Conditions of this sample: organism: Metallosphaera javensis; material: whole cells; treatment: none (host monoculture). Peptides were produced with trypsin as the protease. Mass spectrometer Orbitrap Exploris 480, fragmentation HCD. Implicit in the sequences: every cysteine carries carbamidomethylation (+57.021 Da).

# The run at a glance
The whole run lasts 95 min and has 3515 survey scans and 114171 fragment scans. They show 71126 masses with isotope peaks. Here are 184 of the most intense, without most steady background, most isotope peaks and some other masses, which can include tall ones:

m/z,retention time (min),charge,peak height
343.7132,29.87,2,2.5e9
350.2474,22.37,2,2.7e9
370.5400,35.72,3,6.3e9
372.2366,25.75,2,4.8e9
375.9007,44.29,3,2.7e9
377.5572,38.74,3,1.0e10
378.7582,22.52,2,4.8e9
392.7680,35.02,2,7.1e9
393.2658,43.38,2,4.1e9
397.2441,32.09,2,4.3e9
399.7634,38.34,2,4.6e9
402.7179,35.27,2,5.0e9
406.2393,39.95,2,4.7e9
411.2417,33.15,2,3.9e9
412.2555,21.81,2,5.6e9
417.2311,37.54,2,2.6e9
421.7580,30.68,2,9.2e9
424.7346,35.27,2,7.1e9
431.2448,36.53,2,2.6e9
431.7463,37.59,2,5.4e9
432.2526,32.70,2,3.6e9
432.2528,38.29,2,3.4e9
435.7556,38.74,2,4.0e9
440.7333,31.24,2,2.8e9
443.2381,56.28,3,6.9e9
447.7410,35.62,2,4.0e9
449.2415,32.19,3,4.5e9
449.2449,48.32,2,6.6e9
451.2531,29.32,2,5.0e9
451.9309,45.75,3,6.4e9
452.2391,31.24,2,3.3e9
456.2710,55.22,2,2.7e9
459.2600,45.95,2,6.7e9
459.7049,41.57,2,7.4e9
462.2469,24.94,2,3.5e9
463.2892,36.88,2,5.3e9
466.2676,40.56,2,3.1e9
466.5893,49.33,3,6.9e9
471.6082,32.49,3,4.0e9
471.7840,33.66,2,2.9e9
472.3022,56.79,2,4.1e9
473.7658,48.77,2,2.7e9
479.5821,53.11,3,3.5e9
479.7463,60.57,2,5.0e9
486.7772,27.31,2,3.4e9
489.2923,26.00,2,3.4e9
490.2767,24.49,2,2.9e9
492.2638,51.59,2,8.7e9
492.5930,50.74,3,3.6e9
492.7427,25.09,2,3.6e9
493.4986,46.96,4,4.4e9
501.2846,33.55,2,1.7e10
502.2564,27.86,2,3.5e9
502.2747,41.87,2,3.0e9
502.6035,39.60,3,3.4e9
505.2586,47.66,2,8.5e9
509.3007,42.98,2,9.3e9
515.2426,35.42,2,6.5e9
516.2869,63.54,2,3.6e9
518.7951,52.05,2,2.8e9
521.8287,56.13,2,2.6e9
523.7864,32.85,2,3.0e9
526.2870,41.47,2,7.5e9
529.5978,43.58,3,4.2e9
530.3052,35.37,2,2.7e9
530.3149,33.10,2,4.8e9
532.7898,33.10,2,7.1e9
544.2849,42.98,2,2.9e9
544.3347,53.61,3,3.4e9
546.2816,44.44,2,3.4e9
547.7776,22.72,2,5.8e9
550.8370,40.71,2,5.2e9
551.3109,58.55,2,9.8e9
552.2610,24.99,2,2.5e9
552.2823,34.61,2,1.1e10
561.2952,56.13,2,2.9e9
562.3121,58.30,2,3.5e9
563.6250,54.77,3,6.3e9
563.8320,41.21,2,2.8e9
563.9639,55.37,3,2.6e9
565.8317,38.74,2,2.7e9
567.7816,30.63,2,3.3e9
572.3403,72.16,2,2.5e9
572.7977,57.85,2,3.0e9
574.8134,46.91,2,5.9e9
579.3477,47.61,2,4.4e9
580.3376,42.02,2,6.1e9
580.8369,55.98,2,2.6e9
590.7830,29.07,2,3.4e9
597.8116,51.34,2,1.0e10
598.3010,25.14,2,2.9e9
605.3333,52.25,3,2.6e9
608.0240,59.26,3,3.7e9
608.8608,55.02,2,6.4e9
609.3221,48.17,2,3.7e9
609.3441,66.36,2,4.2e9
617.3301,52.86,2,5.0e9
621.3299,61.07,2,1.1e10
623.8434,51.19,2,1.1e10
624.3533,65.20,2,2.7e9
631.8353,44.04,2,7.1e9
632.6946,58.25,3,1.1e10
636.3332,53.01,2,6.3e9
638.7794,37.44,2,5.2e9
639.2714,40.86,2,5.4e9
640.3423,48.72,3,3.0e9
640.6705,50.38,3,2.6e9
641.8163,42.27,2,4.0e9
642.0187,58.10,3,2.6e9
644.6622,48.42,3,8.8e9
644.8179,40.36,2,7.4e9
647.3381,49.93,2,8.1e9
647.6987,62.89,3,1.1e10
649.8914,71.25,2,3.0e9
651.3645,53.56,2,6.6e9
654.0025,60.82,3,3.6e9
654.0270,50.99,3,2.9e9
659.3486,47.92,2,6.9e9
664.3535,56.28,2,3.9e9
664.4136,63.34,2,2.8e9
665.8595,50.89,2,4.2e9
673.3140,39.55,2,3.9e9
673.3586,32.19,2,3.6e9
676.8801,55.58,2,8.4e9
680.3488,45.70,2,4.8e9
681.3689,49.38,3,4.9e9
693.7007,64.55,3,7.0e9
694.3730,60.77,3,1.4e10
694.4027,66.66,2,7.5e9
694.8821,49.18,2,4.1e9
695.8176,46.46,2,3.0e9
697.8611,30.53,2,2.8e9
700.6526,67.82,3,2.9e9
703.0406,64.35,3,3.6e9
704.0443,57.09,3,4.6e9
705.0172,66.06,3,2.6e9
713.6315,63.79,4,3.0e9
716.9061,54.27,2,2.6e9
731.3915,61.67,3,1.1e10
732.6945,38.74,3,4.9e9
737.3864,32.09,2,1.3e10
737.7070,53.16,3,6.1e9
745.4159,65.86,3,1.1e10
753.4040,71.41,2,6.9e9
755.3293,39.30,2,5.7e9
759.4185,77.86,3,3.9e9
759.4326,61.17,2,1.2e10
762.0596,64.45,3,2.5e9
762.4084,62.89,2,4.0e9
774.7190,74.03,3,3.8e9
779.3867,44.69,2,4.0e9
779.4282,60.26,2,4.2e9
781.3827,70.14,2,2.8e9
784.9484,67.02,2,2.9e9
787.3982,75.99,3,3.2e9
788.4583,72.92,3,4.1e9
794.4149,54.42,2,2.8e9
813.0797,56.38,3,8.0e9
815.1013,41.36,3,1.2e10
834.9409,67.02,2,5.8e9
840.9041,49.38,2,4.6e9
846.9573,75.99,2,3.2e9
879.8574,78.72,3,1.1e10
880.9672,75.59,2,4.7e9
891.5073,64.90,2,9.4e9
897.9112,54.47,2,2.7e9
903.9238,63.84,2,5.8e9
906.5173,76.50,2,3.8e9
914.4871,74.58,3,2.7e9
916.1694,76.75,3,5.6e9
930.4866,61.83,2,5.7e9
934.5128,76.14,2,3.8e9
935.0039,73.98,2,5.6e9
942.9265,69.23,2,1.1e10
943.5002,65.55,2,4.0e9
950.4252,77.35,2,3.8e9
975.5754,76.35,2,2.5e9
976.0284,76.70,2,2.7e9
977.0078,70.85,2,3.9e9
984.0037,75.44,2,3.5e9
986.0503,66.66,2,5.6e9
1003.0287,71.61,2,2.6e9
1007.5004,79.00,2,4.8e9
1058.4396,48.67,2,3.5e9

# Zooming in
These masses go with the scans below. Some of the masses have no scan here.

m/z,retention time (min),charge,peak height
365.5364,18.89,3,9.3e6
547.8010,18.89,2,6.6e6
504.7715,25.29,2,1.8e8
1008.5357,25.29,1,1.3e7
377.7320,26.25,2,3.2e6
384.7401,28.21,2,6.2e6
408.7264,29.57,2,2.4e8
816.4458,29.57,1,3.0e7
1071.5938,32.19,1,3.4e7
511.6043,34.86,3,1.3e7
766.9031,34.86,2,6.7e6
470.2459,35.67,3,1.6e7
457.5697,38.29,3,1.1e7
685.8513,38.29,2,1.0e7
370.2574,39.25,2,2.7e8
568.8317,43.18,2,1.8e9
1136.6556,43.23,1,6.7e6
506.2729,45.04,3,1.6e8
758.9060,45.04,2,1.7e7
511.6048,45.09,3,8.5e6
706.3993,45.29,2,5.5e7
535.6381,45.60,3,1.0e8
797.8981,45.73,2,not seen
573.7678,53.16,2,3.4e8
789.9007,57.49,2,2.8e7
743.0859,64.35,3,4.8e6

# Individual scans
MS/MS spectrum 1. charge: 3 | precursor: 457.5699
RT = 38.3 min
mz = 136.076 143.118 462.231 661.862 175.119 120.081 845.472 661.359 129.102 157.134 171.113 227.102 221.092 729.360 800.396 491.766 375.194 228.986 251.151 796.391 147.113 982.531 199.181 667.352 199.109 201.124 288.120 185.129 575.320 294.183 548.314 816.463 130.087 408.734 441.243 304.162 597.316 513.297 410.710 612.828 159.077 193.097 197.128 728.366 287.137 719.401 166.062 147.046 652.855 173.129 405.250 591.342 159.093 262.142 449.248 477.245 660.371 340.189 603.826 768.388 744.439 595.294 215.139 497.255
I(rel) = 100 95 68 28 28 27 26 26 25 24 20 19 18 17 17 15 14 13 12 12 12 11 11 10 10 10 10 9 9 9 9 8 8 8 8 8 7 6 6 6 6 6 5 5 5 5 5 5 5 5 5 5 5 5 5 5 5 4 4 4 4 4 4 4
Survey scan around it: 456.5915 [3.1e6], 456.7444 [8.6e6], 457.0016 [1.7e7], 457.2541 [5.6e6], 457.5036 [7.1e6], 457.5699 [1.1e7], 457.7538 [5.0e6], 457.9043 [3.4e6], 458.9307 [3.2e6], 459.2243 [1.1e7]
Top hit: KLYFDEISAER
ID confidence: very high
Labelled peaks: 136.076 (imm(Y)), 462.231 (y4), 175.119 (y1), 120.081 (imm(F)), 375.194 (y3), 796.391 (b6), 667.352 (b5), 288.120 (internal SAE), 575.320 (y5), 304.162 (y2), 287.137 (y2-NH3), 405.250 (b3), 768.388 (a6)

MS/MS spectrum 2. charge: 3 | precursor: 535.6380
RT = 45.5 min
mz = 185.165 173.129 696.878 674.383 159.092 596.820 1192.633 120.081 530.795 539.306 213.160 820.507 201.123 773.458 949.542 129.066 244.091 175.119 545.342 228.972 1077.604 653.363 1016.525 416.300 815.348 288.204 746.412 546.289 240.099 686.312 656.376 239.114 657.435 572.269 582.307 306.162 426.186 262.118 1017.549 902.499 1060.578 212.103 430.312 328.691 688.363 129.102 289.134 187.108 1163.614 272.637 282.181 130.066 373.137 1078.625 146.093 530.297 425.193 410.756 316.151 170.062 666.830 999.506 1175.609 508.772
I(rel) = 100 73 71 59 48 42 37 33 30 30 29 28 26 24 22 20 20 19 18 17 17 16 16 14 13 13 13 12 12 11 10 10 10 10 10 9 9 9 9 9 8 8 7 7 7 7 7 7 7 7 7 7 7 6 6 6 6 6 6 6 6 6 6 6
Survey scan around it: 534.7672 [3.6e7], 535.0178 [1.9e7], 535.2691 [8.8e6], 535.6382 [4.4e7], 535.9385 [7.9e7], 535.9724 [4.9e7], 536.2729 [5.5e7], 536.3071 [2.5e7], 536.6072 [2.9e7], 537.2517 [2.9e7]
Top hit: IVSIDQEYNLK(me)LR
ID confidence: moderate
Labelled peaks: 185.165 (a2), 173.129 (internal SI-CO), 696.878 (y11 2+), 596.820 (y9 2+), 1192.633 (y9), 530.795 (y8-NH3 2+), 539.306 (y8 2+), 213.160 (b2), 820.507 (y6), 201.123 (internal SI), 949.542 (y7), 244.091 (internal DQ), 175.119 (y1), 1077.604 (y8), 653.363 (y10 2+), 288.204 (y2), 746.412 (y12 2+), 657.435 (y5), 1060.578 (y8-NH3), 430.312 (y3), 688.363 (y11-NH3 2+), 187.108 (internal VS), 282.181 (b3-H2O), 373.137 (internal DQE), 530.297 (y8-H2O 2+), 410.756 (y6 2+), 316.151 (internal SID)

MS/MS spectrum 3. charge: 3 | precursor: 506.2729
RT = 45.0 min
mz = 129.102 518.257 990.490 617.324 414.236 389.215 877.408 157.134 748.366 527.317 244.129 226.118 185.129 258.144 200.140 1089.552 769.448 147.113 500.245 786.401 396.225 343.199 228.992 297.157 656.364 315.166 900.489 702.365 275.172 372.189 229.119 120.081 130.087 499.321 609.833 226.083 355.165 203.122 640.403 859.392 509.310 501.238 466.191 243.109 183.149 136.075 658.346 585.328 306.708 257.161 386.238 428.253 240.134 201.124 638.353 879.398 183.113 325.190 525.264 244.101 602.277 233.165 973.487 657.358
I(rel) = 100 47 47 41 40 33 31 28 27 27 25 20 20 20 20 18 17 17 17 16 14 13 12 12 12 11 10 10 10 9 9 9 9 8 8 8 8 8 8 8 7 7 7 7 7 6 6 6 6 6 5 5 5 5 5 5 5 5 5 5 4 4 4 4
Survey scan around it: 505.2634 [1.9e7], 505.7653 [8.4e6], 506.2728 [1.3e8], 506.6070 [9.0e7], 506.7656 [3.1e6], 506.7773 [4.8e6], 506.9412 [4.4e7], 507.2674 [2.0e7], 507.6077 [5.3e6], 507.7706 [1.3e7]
Top hit: IADKVIEMVENQK
ID confidence: very high
Labelled peaks: 129.102 (y1-H2O), 518.257 (y4), 990.490 (y8), 617.324 (y5), 414.236 (internal ADKV), 389.215 (y3), 877.408 (y7), 157.134 (a2), 748.366 (y6), 527.317 (b5), 244.129 (internal DK), 185.129 (b2), 258.144 (y2-NH3), 1089.552 (y9), 769.448 (b7), 147.113 (y1), 500.245 (y4-H2O), 343.199 (internal DKV), 315.166 (internal ADK), 900.489 (b8), 702.365 (y12 2+), 275.172 (y2), 372.189 (y3-NH3), 229.119 (internal VE), 130.087 (y1-NH3), 499.321 (a5), 640.403 (b6), 859.392 (y7-H2O), 509.310 (b5-H2O), 501.238 (y4-NH3), 243.109 (internal NQ), 257.161 (y2-H2O), 428.253 (b4), 201.124 (internal VE-CO)

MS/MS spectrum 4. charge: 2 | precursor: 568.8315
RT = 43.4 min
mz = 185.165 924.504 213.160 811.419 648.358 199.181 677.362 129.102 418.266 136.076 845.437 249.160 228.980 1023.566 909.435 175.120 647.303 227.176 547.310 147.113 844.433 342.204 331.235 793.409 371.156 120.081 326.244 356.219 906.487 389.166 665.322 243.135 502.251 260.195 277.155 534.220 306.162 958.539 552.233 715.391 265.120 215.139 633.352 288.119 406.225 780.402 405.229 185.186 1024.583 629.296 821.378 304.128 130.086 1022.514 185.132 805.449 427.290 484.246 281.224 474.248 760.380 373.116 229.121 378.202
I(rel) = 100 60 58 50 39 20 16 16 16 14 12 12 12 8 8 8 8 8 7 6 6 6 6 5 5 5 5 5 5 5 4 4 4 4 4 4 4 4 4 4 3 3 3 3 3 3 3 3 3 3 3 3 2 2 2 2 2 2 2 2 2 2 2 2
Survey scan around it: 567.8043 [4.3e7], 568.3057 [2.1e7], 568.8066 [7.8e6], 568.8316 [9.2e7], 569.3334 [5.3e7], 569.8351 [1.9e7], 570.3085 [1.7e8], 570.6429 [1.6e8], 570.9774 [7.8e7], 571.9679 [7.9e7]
Top hit: LVIYTESALK
ID confidence: very high
Labelled peaks: 185.165 (a2), 924.504 (y8), 213.160 (b2), 811.419 (y7), 648.358 (y6), 129.102 (y1-H2O), 418.266 (y4), 136.076 (imm(Y)), 249.160 (internal IY-CO), 1023.566 (y9), 547.310 (y5), 147.113 (y1), 331.235 (y3), 793.409 (y7-H2O), 326.244 (b3), 906.487 (y8-H2O), 389.166 (internal TESA), 260.195 (y2), 277.155 (internal IY), 265.120 (internal YT), 288.119 (internal ESA), 130.086 (y1-NH3), 378.202 (internal IYT)

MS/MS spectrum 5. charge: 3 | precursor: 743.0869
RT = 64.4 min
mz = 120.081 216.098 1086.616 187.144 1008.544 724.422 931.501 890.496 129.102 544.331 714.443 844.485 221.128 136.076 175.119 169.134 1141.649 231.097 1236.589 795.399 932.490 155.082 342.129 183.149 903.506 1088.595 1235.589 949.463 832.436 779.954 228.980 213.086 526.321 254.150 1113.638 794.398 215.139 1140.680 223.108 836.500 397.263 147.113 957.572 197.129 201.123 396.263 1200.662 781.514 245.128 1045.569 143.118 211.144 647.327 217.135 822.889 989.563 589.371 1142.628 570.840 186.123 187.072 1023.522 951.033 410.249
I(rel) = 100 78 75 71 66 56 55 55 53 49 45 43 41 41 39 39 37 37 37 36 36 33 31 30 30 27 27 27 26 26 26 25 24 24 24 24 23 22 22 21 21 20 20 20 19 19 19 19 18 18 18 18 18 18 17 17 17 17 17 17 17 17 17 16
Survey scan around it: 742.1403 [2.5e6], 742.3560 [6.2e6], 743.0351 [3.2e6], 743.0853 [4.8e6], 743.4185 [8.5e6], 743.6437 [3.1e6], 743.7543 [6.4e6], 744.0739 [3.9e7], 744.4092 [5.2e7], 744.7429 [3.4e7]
Top hit: YGVRPTTGVPLPVSVDSLITR
ID confidence: high
Labelled peaks: 1086.616 (y10), 931.501 (b9), 890.496 (y8), 136.076 (imm(Y)), 175.119 (y1), 1141.649 (b11), 903.506 (a9), 832.436 (b8), 1113.638 (a11), 989.563 (y9), 589.371 (y5), 186.123 (y3-H2O 2+)

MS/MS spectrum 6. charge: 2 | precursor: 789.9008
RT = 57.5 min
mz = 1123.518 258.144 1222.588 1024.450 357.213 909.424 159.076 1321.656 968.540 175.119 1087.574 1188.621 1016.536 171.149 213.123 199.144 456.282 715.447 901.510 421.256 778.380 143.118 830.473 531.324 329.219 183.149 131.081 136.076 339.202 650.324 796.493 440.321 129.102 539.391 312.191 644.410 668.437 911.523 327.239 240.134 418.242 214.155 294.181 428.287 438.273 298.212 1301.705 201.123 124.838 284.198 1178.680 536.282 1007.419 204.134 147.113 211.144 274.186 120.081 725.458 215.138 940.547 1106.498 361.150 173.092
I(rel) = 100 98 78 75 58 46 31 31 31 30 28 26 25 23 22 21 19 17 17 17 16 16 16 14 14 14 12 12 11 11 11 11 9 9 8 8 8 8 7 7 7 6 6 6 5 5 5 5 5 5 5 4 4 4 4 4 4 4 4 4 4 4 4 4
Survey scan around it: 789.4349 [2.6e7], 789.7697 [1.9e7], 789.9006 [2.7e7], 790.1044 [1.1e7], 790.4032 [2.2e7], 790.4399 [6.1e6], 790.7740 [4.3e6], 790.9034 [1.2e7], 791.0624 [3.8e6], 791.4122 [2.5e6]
Top hit: SAVVVVDMQNDFVR
ID confidence: very high
Labelled peaks: 1123.518 (y9), 258.144 (b3), 1222.588 (y10), 1024.450 (y8), 357.213 (b4), 909.424 (y7), 159.076 (b2), 1321.656 (y11), 175.119 (y1), 171.149 (internal VV-CO), 199.144 (internal VV), 456.282 (b5), 421.256 (y3), 778.380 (y6), 329.219 (a4), 131.081 (a2), 339.202 (b4-H2O), 650.324 (y5), 240.134 (b3-H2O), 428.287 (a5), 438.273 (b5-H2O), 298.212 (internal VVV), 536.282 (y4), 1007.419 (y8-NH3), 274.186 (y2), 120.081 (imm(F)), 1106.498 (y9-NH3)

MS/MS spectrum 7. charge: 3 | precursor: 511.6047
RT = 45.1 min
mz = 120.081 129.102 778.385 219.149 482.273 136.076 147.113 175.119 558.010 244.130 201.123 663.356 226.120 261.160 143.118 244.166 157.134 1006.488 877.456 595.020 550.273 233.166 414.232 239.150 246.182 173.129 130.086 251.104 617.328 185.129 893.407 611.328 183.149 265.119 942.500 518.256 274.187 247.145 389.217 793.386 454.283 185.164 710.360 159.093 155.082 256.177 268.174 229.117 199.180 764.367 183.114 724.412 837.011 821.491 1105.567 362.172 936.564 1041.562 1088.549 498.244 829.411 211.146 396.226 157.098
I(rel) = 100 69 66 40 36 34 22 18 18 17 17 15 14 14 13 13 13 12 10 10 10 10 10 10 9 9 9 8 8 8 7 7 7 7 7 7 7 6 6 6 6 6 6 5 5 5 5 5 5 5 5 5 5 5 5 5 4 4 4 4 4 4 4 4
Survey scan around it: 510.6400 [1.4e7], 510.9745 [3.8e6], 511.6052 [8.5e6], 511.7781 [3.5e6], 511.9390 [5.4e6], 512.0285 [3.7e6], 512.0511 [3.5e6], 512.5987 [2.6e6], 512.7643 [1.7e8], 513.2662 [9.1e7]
Compared with scan 3, this peptide measures about 16.00 Da heavier. The peaks in common include that scan's b2, y1, y3, y4 and y5. Moved by the same mass, divided by the ion's charge: that scan's y6 to 764.367, y7 to 893.407, y8 to 1006.488, y9 to 1105.567, y12 2+ to 710.360.
Top hit: IADKVIEM(ox)VENQK
ID confidence: high
Labelled peaks: 129.102 (y1-H2O), 147.113 (y1), 157.134 (a2), 1006.488 (y8), 130.086 (y1-NH3), 617.328 (y5), 185.129 (b2), 893.407 (y7), 518.256 (y4), 389.217 (y3), 710.360 (y12 2+), 764.367 (y6), 1105.567 (y9), 1041.562 (y9-CH4SO), 1088.549 (y9-NH3), 829.411 (y7-CH4SO)

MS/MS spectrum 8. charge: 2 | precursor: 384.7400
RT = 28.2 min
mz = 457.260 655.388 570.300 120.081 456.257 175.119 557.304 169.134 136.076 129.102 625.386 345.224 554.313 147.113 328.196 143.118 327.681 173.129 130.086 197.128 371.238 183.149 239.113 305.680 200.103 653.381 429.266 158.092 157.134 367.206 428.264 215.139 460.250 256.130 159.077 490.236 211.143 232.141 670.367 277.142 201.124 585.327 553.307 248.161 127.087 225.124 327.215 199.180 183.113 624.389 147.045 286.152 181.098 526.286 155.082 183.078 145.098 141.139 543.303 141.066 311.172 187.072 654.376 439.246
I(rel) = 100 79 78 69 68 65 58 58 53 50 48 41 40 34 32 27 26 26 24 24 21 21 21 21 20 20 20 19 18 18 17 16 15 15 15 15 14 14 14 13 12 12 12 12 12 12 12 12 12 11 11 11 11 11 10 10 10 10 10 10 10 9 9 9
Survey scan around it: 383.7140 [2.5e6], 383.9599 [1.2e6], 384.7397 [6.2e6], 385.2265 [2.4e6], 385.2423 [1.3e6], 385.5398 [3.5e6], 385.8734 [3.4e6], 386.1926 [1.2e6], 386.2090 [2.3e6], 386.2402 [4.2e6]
Top hit: unassigned

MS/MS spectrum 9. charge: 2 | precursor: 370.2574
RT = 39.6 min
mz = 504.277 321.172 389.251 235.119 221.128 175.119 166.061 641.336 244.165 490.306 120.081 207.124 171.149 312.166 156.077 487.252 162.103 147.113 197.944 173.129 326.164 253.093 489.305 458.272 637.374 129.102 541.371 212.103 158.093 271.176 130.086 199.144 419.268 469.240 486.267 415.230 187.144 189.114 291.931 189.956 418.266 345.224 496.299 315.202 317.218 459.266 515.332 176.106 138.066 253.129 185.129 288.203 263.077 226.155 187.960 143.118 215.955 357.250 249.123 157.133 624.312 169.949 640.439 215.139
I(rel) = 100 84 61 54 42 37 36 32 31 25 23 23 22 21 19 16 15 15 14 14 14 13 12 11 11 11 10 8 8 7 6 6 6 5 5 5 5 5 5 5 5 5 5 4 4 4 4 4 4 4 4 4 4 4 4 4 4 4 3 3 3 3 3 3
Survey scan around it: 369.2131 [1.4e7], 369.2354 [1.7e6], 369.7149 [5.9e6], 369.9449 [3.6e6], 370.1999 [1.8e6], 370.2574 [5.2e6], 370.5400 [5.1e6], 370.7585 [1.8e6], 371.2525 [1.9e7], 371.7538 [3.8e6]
Top hit: VVLALPK
ID confidence: moderate
Labelled peaks: 244.165 (y2), 171.149 (a2), 147.113 (y1), 129.102 (y1-H2O), 541.371 (y5), 130.086 (y1-NH3), 199.144 (b2), 226.155 (y2-H2O), 357.250 (y3), 640.439 (y6)

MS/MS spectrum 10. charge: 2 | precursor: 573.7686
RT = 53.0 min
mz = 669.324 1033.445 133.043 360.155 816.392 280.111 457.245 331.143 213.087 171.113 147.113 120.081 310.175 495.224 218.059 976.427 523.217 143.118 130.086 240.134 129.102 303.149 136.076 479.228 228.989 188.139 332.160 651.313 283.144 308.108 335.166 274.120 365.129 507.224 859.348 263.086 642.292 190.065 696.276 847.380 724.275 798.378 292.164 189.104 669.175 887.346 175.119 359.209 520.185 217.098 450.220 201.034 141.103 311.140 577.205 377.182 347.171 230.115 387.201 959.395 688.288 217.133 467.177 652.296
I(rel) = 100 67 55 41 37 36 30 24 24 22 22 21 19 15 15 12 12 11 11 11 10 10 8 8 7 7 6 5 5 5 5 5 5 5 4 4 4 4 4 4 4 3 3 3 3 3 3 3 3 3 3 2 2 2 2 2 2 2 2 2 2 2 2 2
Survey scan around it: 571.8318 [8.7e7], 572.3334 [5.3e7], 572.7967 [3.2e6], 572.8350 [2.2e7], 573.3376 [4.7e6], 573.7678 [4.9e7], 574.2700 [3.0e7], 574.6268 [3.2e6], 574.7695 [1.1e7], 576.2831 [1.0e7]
Top hit: IGCFPDFYK
ID confidence: very high
Labelled peaks: 669.324 (y5), 1033.445 (y8), 133.043 (imm(C(cam))), 360.155 (internal FPD), 816.392 (y6), 280.111 (internal CF-CO), 457.245 (y3), 331.143 (b3), 213.087 (internal PD), 171.113 (b2), 147.113 (y1), 120.081 (imm(F)), 310.175 (y2), 218.059 (internal GC), 976.427 (y7), 523.217 (internal PDFY), 143.118 (a2), 130.086 (y1-NH3), 129.102 (y1-H2O), 303.149 (a3), 136.076 (imm(Y)), 651.313 (y5-H2O), 283.144 (internal FY-CO), 308.108 (internal CF), 335.166 (y5 2+), 365.129 (internal GCF), 507.224 (internal FPDF), 190.065 (internal GC-CO), 798.378 (y6-H2O), 292.164 (y2-H2O), 520.185 (internal CFPD), 311.140 (internal FY), 959.395 (y7-NH3), 652.296 (y5-NH3)

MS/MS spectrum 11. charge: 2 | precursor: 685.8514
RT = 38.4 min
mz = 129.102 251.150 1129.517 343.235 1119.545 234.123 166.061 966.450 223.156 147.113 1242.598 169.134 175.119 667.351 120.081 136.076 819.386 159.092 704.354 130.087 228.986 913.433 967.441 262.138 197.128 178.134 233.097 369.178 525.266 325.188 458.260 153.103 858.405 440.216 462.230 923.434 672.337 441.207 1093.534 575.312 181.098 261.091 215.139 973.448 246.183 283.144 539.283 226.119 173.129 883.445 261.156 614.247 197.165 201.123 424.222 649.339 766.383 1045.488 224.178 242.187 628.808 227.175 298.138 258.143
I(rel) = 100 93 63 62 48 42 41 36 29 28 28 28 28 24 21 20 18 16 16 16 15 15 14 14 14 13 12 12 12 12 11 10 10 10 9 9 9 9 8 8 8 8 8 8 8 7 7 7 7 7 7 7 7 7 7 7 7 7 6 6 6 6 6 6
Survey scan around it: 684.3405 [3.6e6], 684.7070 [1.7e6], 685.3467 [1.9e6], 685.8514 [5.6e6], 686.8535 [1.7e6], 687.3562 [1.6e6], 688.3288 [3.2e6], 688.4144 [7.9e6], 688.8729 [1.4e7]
The same neutral mass as scan 1, in a different charge state and at about the same time. Shared peaks include scan 1's b5, y1, y4 and y5.
Top hit: KLYFDEISAER
ID confidence: very high
Labelled peaks: 1129.517 (y9), 966.450 (y8), 1242.598 (y10), 175.119 (y1), 667.351 (b5), 120.081 (imm(F)), 136.076 (imm(Y)), 819.386 (y7), 704.354 (y6), 525.266 (b9-H2O 2+), 462.230 (y4), 575.312 (y5), 424.222 (internal LYF), 649.339 (b5-H2O), 224.178 (b2-H2O), 242.187 (b2)

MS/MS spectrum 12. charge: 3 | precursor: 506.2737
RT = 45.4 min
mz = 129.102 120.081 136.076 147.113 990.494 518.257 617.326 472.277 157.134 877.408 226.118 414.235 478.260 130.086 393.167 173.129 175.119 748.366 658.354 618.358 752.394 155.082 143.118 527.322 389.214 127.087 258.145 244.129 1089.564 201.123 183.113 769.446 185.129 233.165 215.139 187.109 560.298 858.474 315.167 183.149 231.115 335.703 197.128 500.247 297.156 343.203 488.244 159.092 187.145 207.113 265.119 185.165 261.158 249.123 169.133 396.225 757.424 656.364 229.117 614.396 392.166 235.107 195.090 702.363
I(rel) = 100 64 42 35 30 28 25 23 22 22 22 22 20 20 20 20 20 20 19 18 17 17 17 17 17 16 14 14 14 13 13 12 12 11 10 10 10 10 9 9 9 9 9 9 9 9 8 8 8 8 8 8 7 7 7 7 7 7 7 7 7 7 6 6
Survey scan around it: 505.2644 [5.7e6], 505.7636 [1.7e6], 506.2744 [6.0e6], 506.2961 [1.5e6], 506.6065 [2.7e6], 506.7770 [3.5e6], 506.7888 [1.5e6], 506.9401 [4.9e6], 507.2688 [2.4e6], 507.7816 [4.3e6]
The same precursor as scan 3 and at about the same time. Shared peaks include that scan's y3, y4, y5, y6, y7, y8, y9 and y12 2+.
Top hit: IADKVIEMVENQK
ID confidence: very high
Labelled peaks: 129.102 (y1-H2O), 147.113 (y1), 990.494 (y8), 518.257 (y4), 617.326 (y5), 157.134 (a2), 877.408 (y7), 414.235 (internal ADKV), 130.086 (y1-NH3), 748.366 (y6), 527.322 (b5), 389.214 (y3), 258.145 (y2-NH3), 1089.564 (y9), 769.446 (b7), 185.129 (b2), 315.167 (internal ADK), 500.247 (y4-H2O), 702.363 (y12 2+)

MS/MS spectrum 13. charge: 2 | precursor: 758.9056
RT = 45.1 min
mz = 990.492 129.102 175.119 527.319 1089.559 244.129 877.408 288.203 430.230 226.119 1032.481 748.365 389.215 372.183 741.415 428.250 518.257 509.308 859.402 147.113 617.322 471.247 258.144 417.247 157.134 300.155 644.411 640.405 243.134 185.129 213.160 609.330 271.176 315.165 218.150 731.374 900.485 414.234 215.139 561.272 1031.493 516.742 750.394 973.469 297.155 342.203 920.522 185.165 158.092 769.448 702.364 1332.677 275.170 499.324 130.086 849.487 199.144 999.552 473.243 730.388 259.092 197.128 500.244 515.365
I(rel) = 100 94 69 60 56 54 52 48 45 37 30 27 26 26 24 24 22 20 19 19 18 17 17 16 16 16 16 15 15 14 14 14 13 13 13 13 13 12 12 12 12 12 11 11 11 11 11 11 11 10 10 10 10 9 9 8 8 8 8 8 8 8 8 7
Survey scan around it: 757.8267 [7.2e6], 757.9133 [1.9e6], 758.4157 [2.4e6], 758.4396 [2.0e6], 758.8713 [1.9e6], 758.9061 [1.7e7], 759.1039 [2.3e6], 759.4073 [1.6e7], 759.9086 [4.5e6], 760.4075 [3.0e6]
The same neutral mass as scan 3, in a different charge state and at about the same time. Recurring here: that scan's y3, y4, y5, y6, y7, y8, y9 and y12 2+.
Top hit: IADKVIEMVENQK
ID confidence: very high
Labelled peaks: 990.492 (y8), 129.102 (y1-H2O), 527.319 (b5), 1089.559 (y9), 244.129 (internal DK), 877.408 (y7), 748.365 (y6), 389.215 (y3), 428.250 (b4), 518.257 (y4), 509.308 (b5-H2O), 859.402 (y7-H2O), 147.113 (y1), 617.322 (y5), 258.144 (y2-NH3), 157.134 (a2), 300.155 (b3), 640.405 (b6), 243.134 (internal IE), 185.129 (b2), 213.160 (internal VI), 609.330 (y10 2+), 315.165 (internal ADK), 900.485 (b8), 414.234 (internal ADKV), 215.139 (internal IE-CO), 750.394 (precursor-NH3 2+), 973.469 (y8-NH3), 342.203 (internal VIE), 185.165 (internal VI-CO), 769.448 (b7), 702.364 (y12 2+), 1332.677 (y11), 275.170 (y2), 499.324 (a5), 130.086 (y1-NH3), 999.552 (b9), 473.243 (internal VIEM), 500.244 (y4-H2O)

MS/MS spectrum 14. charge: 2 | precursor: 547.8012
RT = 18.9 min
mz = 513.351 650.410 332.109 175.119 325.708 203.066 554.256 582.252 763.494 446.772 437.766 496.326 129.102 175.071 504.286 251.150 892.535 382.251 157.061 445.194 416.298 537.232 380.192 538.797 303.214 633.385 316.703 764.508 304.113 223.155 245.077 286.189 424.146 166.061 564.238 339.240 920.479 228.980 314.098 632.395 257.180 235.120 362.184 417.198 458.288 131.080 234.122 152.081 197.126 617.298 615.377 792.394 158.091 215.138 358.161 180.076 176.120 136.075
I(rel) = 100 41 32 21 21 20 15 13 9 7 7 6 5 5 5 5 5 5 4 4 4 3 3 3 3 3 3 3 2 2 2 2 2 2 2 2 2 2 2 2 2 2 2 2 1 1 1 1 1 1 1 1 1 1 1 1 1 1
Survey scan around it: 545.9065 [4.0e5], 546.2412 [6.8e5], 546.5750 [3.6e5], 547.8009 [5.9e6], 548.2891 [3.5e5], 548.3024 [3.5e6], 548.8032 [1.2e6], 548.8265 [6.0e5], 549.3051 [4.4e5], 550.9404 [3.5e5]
Top hit: SDELHPLKR
ID confidence: very high
Labelled peaks: 513.351 (y4), 650.410 (y5), 332.109 (b3), 175.119 (y1), 325.708 (y5 2+), 203.066 (b2), 554.256 (a5), 582.252 (b5), 763.494 (y6), 446.772 (y7 2+), 437.766 (y7-H2O 2+), 496.326 (y4-NH3), 175.071 (a2), 504.286 (y8 2+), 251.150 (internal LH), 892.535 (y7), 382.251 (y6 2+), 445.194 (b4), 416.298 (y3), 380.192 (internal ELH), 538.797 (precursor-H2O 2+), 303.214 (y2), 633.385 (y5-NH3), 304.113 (a3), 223.155 (internal LH-CO), 245.077 (internal DE), 286.189 (y2-NH3), 564.238 (b5-H2O), 339.240 (internal PLK), 920.479 (b8), 314.098 (b3-H2O), 257.180 (y4 2+), 235.120 (internal HP), 362.184 (internal ELH-H2O), 417.198 (a4), 792.394 (b7), 158.091 (y1-NH3), 358.161 (internal DEL), 176.120 (y1 M+1)

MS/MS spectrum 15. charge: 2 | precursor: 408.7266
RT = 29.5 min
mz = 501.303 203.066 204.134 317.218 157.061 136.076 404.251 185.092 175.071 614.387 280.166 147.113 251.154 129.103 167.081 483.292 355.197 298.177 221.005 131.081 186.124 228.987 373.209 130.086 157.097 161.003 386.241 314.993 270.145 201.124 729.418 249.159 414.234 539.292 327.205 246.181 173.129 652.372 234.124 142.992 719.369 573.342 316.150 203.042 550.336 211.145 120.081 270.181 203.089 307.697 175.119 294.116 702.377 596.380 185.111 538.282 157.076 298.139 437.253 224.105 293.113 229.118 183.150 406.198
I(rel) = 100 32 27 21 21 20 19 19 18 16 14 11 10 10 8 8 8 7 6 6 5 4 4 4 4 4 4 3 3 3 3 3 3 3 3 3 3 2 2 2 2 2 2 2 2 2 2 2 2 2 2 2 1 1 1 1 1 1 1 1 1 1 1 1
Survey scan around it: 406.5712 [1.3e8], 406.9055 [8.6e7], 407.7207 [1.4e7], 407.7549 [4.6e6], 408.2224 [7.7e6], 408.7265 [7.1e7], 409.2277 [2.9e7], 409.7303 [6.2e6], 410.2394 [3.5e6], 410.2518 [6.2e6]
Top hit: SDIPSIGK
ID confidence: very high
Labelled peaks: 501.303 (y5), 203.066 (b2), 204.134 (y2), 317.218 (y3), 404.251 (y4), 185.092 (internal PS), 175.071 (a2), 614.387 (y6), 280.166 (internal IPS-H2O), 147.113 (y1), 251.154 (y5 2+), 129.103 (y1-H2O), 167.081 (internal PS-H2O), 483.292 (y5-H2O), 355.197 (internal PSIG), 298.177 (internal IPS), 186.124 (y2-H2O), 130.086 (y1-NH3), 157.097 (internal PS-CO), 386.241 (y4-H2O), 201.124 (internal SI), 729.418 (y7), 173.129 (internal SI-CO), 316.150 (b3), 211.145 (internal IP), 307.697 (y6 2+), 596.380 (y6-H2O), 298.139 (b3-H2O), 229.118 (internal DI), 183.150 (internal IP-CO)

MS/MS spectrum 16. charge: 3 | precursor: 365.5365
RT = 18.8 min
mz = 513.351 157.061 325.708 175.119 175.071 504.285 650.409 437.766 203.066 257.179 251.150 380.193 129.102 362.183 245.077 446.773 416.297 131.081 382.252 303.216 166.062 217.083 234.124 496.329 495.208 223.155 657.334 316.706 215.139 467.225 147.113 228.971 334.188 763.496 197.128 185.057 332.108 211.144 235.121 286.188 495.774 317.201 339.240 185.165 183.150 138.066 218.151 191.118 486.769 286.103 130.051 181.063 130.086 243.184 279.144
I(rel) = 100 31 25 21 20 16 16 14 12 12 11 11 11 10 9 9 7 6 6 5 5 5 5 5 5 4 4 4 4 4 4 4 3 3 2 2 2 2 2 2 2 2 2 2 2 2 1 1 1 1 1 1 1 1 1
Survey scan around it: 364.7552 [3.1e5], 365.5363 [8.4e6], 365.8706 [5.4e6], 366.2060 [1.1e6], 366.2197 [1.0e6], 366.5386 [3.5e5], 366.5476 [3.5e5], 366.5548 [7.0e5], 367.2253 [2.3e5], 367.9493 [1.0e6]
Same neutral mass as scan 14, in a different charge state and at about the same time. Recurring here: scan 14's y4, y4 2+, y5, y5 2+, y6, y6 2+, y7 2+ and y8 2+.
Top hit: SDELHPLKR
ID confidence: very high
Labelled peaks: 513.351 (y4), 325.708 (y5 2+), 175.119 (y1), 175.071 (a2), 504.285 (y8 2+), 650.409 (y5), 437.766 (y7-H2O 2+), 203.066 (b2), 257.179 (y4 2+), 251.150 (internal LH), 380.193 (internal ELH), 362.183 (internal ELH-H2O), 245.077 (internal DE), 446.773 (y7 2+), 416.297 (y3), 382.252 (y6 2+), 303.216 (y2), 217.083 (internal DE-CO), 496.329 (y4-NH3), 223.155 (internal LH-CO), 763.496 (y6), 185.057 (b2-H2O), 332.108 (b3), 211.144 (internal PL), 235.121 (internal HP), 286.188 (y2-NH3), 495.774 (y8-NH3 2+), 339.240 (internal PLK), 183.150 (internal PL-CO)

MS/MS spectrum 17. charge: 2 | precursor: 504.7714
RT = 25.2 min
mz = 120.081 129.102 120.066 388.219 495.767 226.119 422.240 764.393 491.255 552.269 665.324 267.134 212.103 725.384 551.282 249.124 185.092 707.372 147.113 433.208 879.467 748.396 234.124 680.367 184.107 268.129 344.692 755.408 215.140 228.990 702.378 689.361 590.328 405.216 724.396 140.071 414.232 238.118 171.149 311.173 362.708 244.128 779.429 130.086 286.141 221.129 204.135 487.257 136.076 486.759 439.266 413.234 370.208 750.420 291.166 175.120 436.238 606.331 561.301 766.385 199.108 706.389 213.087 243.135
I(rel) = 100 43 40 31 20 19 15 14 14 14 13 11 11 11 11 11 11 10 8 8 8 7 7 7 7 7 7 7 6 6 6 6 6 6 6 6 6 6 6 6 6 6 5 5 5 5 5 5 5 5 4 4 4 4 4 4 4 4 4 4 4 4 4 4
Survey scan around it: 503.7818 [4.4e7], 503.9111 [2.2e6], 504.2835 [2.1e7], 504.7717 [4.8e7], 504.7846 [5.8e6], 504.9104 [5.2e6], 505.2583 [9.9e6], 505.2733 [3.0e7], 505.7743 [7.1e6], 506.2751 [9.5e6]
Top hit: QTVKPSTFT
ID confidence: very high
Labelled peaks: 120.081 (imm(F)), 120.066 (y1), 495.767 (precursor-H2O 2+), 552.269 (y5), 267.134 (y2), 212.103 (b2-H2O), 725.384 (b7-NH3), 249.124 (y2-H2O), 433.208 (internal PSTF), 680.367 (y6), 268.129 (internal PST-H2O), 724.396 (b7-H2O), 414.232 (internal KPST), 311.173 (b3-H2O), 362.708 (b7-H2O 2+), 779.429 (y7), 286.141 (internal PST), 439.266 (b4-H2O), 436.238 (b8-H2O 2+), 213.087 (b2-NH3)

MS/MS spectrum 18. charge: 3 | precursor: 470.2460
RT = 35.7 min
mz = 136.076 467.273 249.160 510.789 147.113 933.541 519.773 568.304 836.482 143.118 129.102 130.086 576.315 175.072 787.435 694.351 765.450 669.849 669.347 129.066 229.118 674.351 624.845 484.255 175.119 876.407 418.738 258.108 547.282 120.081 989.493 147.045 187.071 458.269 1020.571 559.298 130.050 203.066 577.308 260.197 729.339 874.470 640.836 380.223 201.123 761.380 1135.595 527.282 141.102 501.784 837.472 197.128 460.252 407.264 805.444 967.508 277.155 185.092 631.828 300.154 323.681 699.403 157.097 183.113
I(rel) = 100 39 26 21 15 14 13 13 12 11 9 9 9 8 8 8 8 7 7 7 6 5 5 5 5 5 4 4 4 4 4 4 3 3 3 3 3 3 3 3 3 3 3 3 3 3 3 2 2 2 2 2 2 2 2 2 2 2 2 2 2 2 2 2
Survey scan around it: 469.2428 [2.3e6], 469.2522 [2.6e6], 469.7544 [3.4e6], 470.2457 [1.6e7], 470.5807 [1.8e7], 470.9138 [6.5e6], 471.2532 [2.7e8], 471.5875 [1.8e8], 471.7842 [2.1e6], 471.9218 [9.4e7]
Top hit: no confident match

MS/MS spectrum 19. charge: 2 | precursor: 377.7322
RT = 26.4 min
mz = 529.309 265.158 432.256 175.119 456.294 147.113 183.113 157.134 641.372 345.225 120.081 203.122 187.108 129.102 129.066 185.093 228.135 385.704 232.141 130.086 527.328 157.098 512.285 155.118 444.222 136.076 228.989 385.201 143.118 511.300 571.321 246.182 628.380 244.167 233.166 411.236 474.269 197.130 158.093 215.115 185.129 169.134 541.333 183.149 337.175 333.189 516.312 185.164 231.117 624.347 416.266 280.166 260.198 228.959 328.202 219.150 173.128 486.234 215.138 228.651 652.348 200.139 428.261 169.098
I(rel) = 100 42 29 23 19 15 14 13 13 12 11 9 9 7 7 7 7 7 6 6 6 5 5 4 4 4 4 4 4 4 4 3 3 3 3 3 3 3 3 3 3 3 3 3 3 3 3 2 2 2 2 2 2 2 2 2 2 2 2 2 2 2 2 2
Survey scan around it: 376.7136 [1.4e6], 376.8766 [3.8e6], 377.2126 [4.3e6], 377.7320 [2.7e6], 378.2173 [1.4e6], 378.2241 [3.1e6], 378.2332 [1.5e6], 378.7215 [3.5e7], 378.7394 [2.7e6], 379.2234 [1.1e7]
Top hit: none found

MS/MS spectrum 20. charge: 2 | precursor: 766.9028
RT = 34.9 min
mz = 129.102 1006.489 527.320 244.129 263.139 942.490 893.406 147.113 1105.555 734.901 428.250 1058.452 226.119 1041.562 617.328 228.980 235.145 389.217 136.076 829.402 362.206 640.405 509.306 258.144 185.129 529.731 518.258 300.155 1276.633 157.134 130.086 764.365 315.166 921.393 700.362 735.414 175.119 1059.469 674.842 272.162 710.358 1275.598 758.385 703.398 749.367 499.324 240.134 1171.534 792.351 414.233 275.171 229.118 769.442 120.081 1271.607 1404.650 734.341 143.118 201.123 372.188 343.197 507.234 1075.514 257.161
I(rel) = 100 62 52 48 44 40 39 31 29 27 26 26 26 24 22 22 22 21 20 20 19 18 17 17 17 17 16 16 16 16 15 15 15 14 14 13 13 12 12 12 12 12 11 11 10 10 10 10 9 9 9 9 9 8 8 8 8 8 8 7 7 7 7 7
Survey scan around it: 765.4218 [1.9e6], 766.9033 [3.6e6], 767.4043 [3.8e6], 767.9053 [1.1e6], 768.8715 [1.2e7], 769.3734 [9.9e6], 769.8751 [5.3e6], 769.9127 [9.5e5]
Same neutral mass as scan 7, in a different charge state, but 10 min earlier. Recurring here: scan 7's y3, y4, y5, y6, y7, y8, y9 and y12 2+.
Top hit: IADKVIEM(ox)VENQK
ID confidence: very high
Labelled peaks: 129.102 (y1-H2O), 1006.489 (y8), 527.320 (b5), 244.129 (internal DK), 942.490 (y8-CH4SO), 893.406 (y7), 147.113 (y1), 1105.555 (y9), 734.901 (precursor-CH4SO 2+), 428.250 (b4), 1041.562 (y9-CH4SO), 617.328 (y5), 389.217 (y3), 829.402 (y7-CH4SO), 640.405 (b6), 509.306 (b5-H2O), 258.144 (y2-NH3), 185.129 (b2), 518.258 (y4), 300.155 (b3), 157.134 (a2), 130.086 (y1-NH3), 764.365 (y6), 315.166 (internal ADK), 700.362 (y6-CH4SO), 674.842 (y11 2+), 272.162 (a3), 710.358 (y12 2+), 758.385 (precursor-NH3 2+), 499.324 (a5), 414.233 (internal ADKV), 275.171 (y2), 229.118 (internal VE), 769.442 (b7), 201.123 (internal VE-CO), 372.188 (y3-NH3), 343.197 (internal DKV), 257.161 (y2-H2O)
Further peaks fit a co-eluting peptide: VYVIHEWDDTQK (2+, m/z 766.87): 263.139 (b2), 362.206 (b3), 792.351 (y6), 921.393 (y7), 1058.452 (y8), 1171.534 (y9)

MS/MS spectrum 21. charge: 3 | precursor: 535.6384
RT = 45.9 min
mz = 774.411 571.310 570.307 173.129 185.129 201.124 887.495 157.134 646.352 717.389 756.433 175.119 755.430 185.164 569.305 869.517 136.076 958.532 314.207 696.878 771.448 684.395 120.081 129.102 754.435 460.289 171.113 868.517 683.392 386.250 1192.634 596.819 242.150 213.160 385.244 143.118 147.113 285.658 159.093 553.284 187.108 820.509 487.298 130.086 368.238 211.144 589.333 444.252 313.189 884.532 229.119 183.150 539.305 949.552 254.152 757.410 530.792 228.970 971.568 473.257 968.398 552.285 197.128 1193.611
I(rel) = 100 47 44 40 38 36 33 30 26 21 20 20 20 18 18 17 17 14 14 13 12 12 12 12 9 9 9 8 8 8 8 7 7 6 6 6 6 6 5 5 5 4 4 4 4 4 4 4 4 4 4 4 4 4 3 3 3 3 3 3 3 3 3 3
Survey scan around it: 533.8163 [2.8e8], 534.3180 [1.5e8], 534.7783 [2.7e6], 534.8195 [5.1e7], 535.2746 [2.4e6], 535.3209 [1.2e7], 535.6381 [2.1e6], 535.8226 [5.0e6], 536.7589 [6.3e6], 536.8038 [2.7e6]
Top hit: IVSIDQEYNLK(me)LR
ID confidence: very low
Labelled peaks: 175.119 (y1), 185.164 (a2), 136.076 (imm(Y)), 696.878 (y11 2+), 1192.634 (y9), 596.819 (y9 2+), 213.160 (b2), 820.509 (y6), 539.305 (y8 2+), 949.552 (y7), 530.792 (y8-NH3 2+)

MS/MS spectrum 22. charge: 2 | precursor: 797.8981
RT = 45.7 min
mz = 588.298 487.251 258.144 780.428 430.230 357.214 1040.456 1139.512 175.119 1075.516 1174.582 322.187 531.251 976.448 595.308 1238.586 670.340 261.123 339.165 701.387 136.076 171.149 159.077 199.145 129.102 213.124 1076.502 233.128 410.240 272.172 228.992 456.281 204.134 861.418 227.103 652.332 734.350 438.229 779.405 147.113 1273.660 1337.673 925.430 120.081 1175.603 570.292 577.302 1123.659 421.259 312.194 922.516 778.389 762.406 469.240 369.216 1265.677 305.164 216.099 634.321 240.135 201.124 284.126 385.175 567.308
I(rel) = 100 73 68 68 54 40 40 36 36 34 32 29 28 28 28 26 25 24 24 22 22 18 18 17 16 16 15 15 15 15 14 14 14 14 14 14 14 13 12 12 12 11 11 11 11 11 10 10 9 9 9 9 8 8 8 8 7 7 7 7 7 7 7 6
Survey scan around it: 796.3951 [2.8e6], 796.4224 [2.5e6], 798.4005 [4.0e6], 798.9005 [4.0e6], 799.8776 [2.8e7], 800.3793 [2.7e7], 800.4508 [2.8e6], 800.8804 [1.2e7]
Compared with scan 6, this peptide measures about 15.99 Da heavier. Shared peaks include scan 6's b2, b3, b4, b5, y1, y3 and y6. Shifted by that mass: scan 6's y7 to 925.430, y8 to 1040.456, y9 to 1139.512, y10 to 1238.586, y11 to 1337.673.
Top hit: SAVVVVDM(ox)QNDFVR
ID confidence: very high
Labelled peaks: 258.144 (b3), 357.214 (b4), 1040.456 (y8), 1139.512 (y9), 175.119 (y1), 1075.516 (y9-CH4SO), 1174.582 (y10-CH4SO), 976.448 (y8-CH4SO), 1238.586 (y10), 159.077 (b2), 456.281 (b5), 861.418 (y7-CH4SO), 1273.660 (y11-CH4SO), 1337.673 (y11), 925.430 (y7), 120.081 (imm(F)), 421.259 (y3), 778.389 (y6), 240.135 (b3-H2O)

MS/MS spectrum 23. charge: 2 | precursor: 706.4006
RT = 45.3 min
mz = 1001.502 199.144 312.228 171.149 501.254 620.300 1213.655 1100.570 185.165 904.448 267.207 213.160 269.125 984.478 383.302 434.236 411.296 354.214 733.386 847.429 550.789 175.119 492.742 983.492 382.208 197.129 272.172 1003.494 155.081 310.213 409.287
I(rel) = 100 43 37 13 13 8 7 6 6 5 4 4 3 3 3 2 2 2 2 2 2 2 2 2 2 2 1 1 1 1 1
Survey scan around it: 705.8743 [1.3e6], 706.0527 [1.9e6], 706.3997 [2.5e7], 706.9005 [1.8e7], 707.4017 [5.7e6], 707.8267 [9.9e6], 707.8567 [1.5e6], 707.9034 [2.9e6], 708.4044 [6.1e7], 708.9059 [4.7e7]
Top hit: VVLVPGNIGETSAR
ID confidence: very high
Labelled peaks: 1001.502 (y10), 199.144 (b2), 312.228 (b3), 171.149 (a2), 501.254 (y10 2+), 620.300 (y6), 1213.655 (y12), 1100.570 (y11), 185.165 (internal VL-CO), 904.448 (y9), 213.160 (internal VL), 269.125 (internal PGN), 984.478 (y10-NH3), 383.302 (a4), 434.236 (y4), 411.296 (b4), 733.386 (y7), 847.429 (y8), 550.789 (y11 2+), 175.119 (y1), 492.742 (y10-NH3 2+), 983.492 (y10-H2O), 382.208 (internal PGNI), 197.129 (internal VP), 155.081 (internal PG), 310.213 (internal LVP)

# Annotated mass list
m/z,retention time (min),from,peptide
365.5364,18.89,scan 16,SDELHPLKR
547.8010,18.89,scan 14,SDELHPLKR
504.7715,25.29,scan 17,QTVKPSTFT
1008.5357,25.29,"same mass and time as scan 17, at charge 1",QTVKPSTFT
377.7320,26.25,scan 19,no label
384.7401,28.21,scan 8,no label
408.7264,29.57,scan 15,SDIPSIGK
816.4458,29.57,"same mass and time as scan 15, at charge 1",SDIPSIGK
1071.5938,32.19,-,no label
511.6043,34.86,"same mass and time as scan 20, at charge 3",IADKVIEM(ox)VENQK
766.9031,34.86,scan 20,IADKVIEM(ox)VENQK
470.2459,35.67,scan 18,no label
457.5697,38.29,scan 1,KLYFDEISAER
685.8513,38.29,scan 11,KLYFDEISAER
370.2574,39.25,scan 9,VVLALPK (uncertain)
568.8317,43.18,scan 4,LVIYTESALK
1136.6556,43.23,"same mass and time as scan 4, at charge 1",LVIYTESALK
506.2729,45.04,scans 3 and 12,IADKVIEMVENQK
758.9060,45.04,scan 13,IADKVIEMVENQK
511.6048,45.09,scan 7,IADKVIEM(ox)VENQK
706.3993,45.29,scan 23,VVLVPGNIGETSAR
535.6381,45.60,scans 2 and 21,IVSIDQEYNLK(me)LR (uncertain)
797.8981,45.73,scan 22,SAVVVVDM(ox)QNDFVR
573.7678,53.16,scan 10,IGCFPDFYK
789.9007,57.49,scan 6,SAVVVVDMQNDFVR
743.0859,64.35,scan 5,YGVRPTTGVPLPVSVDSLITR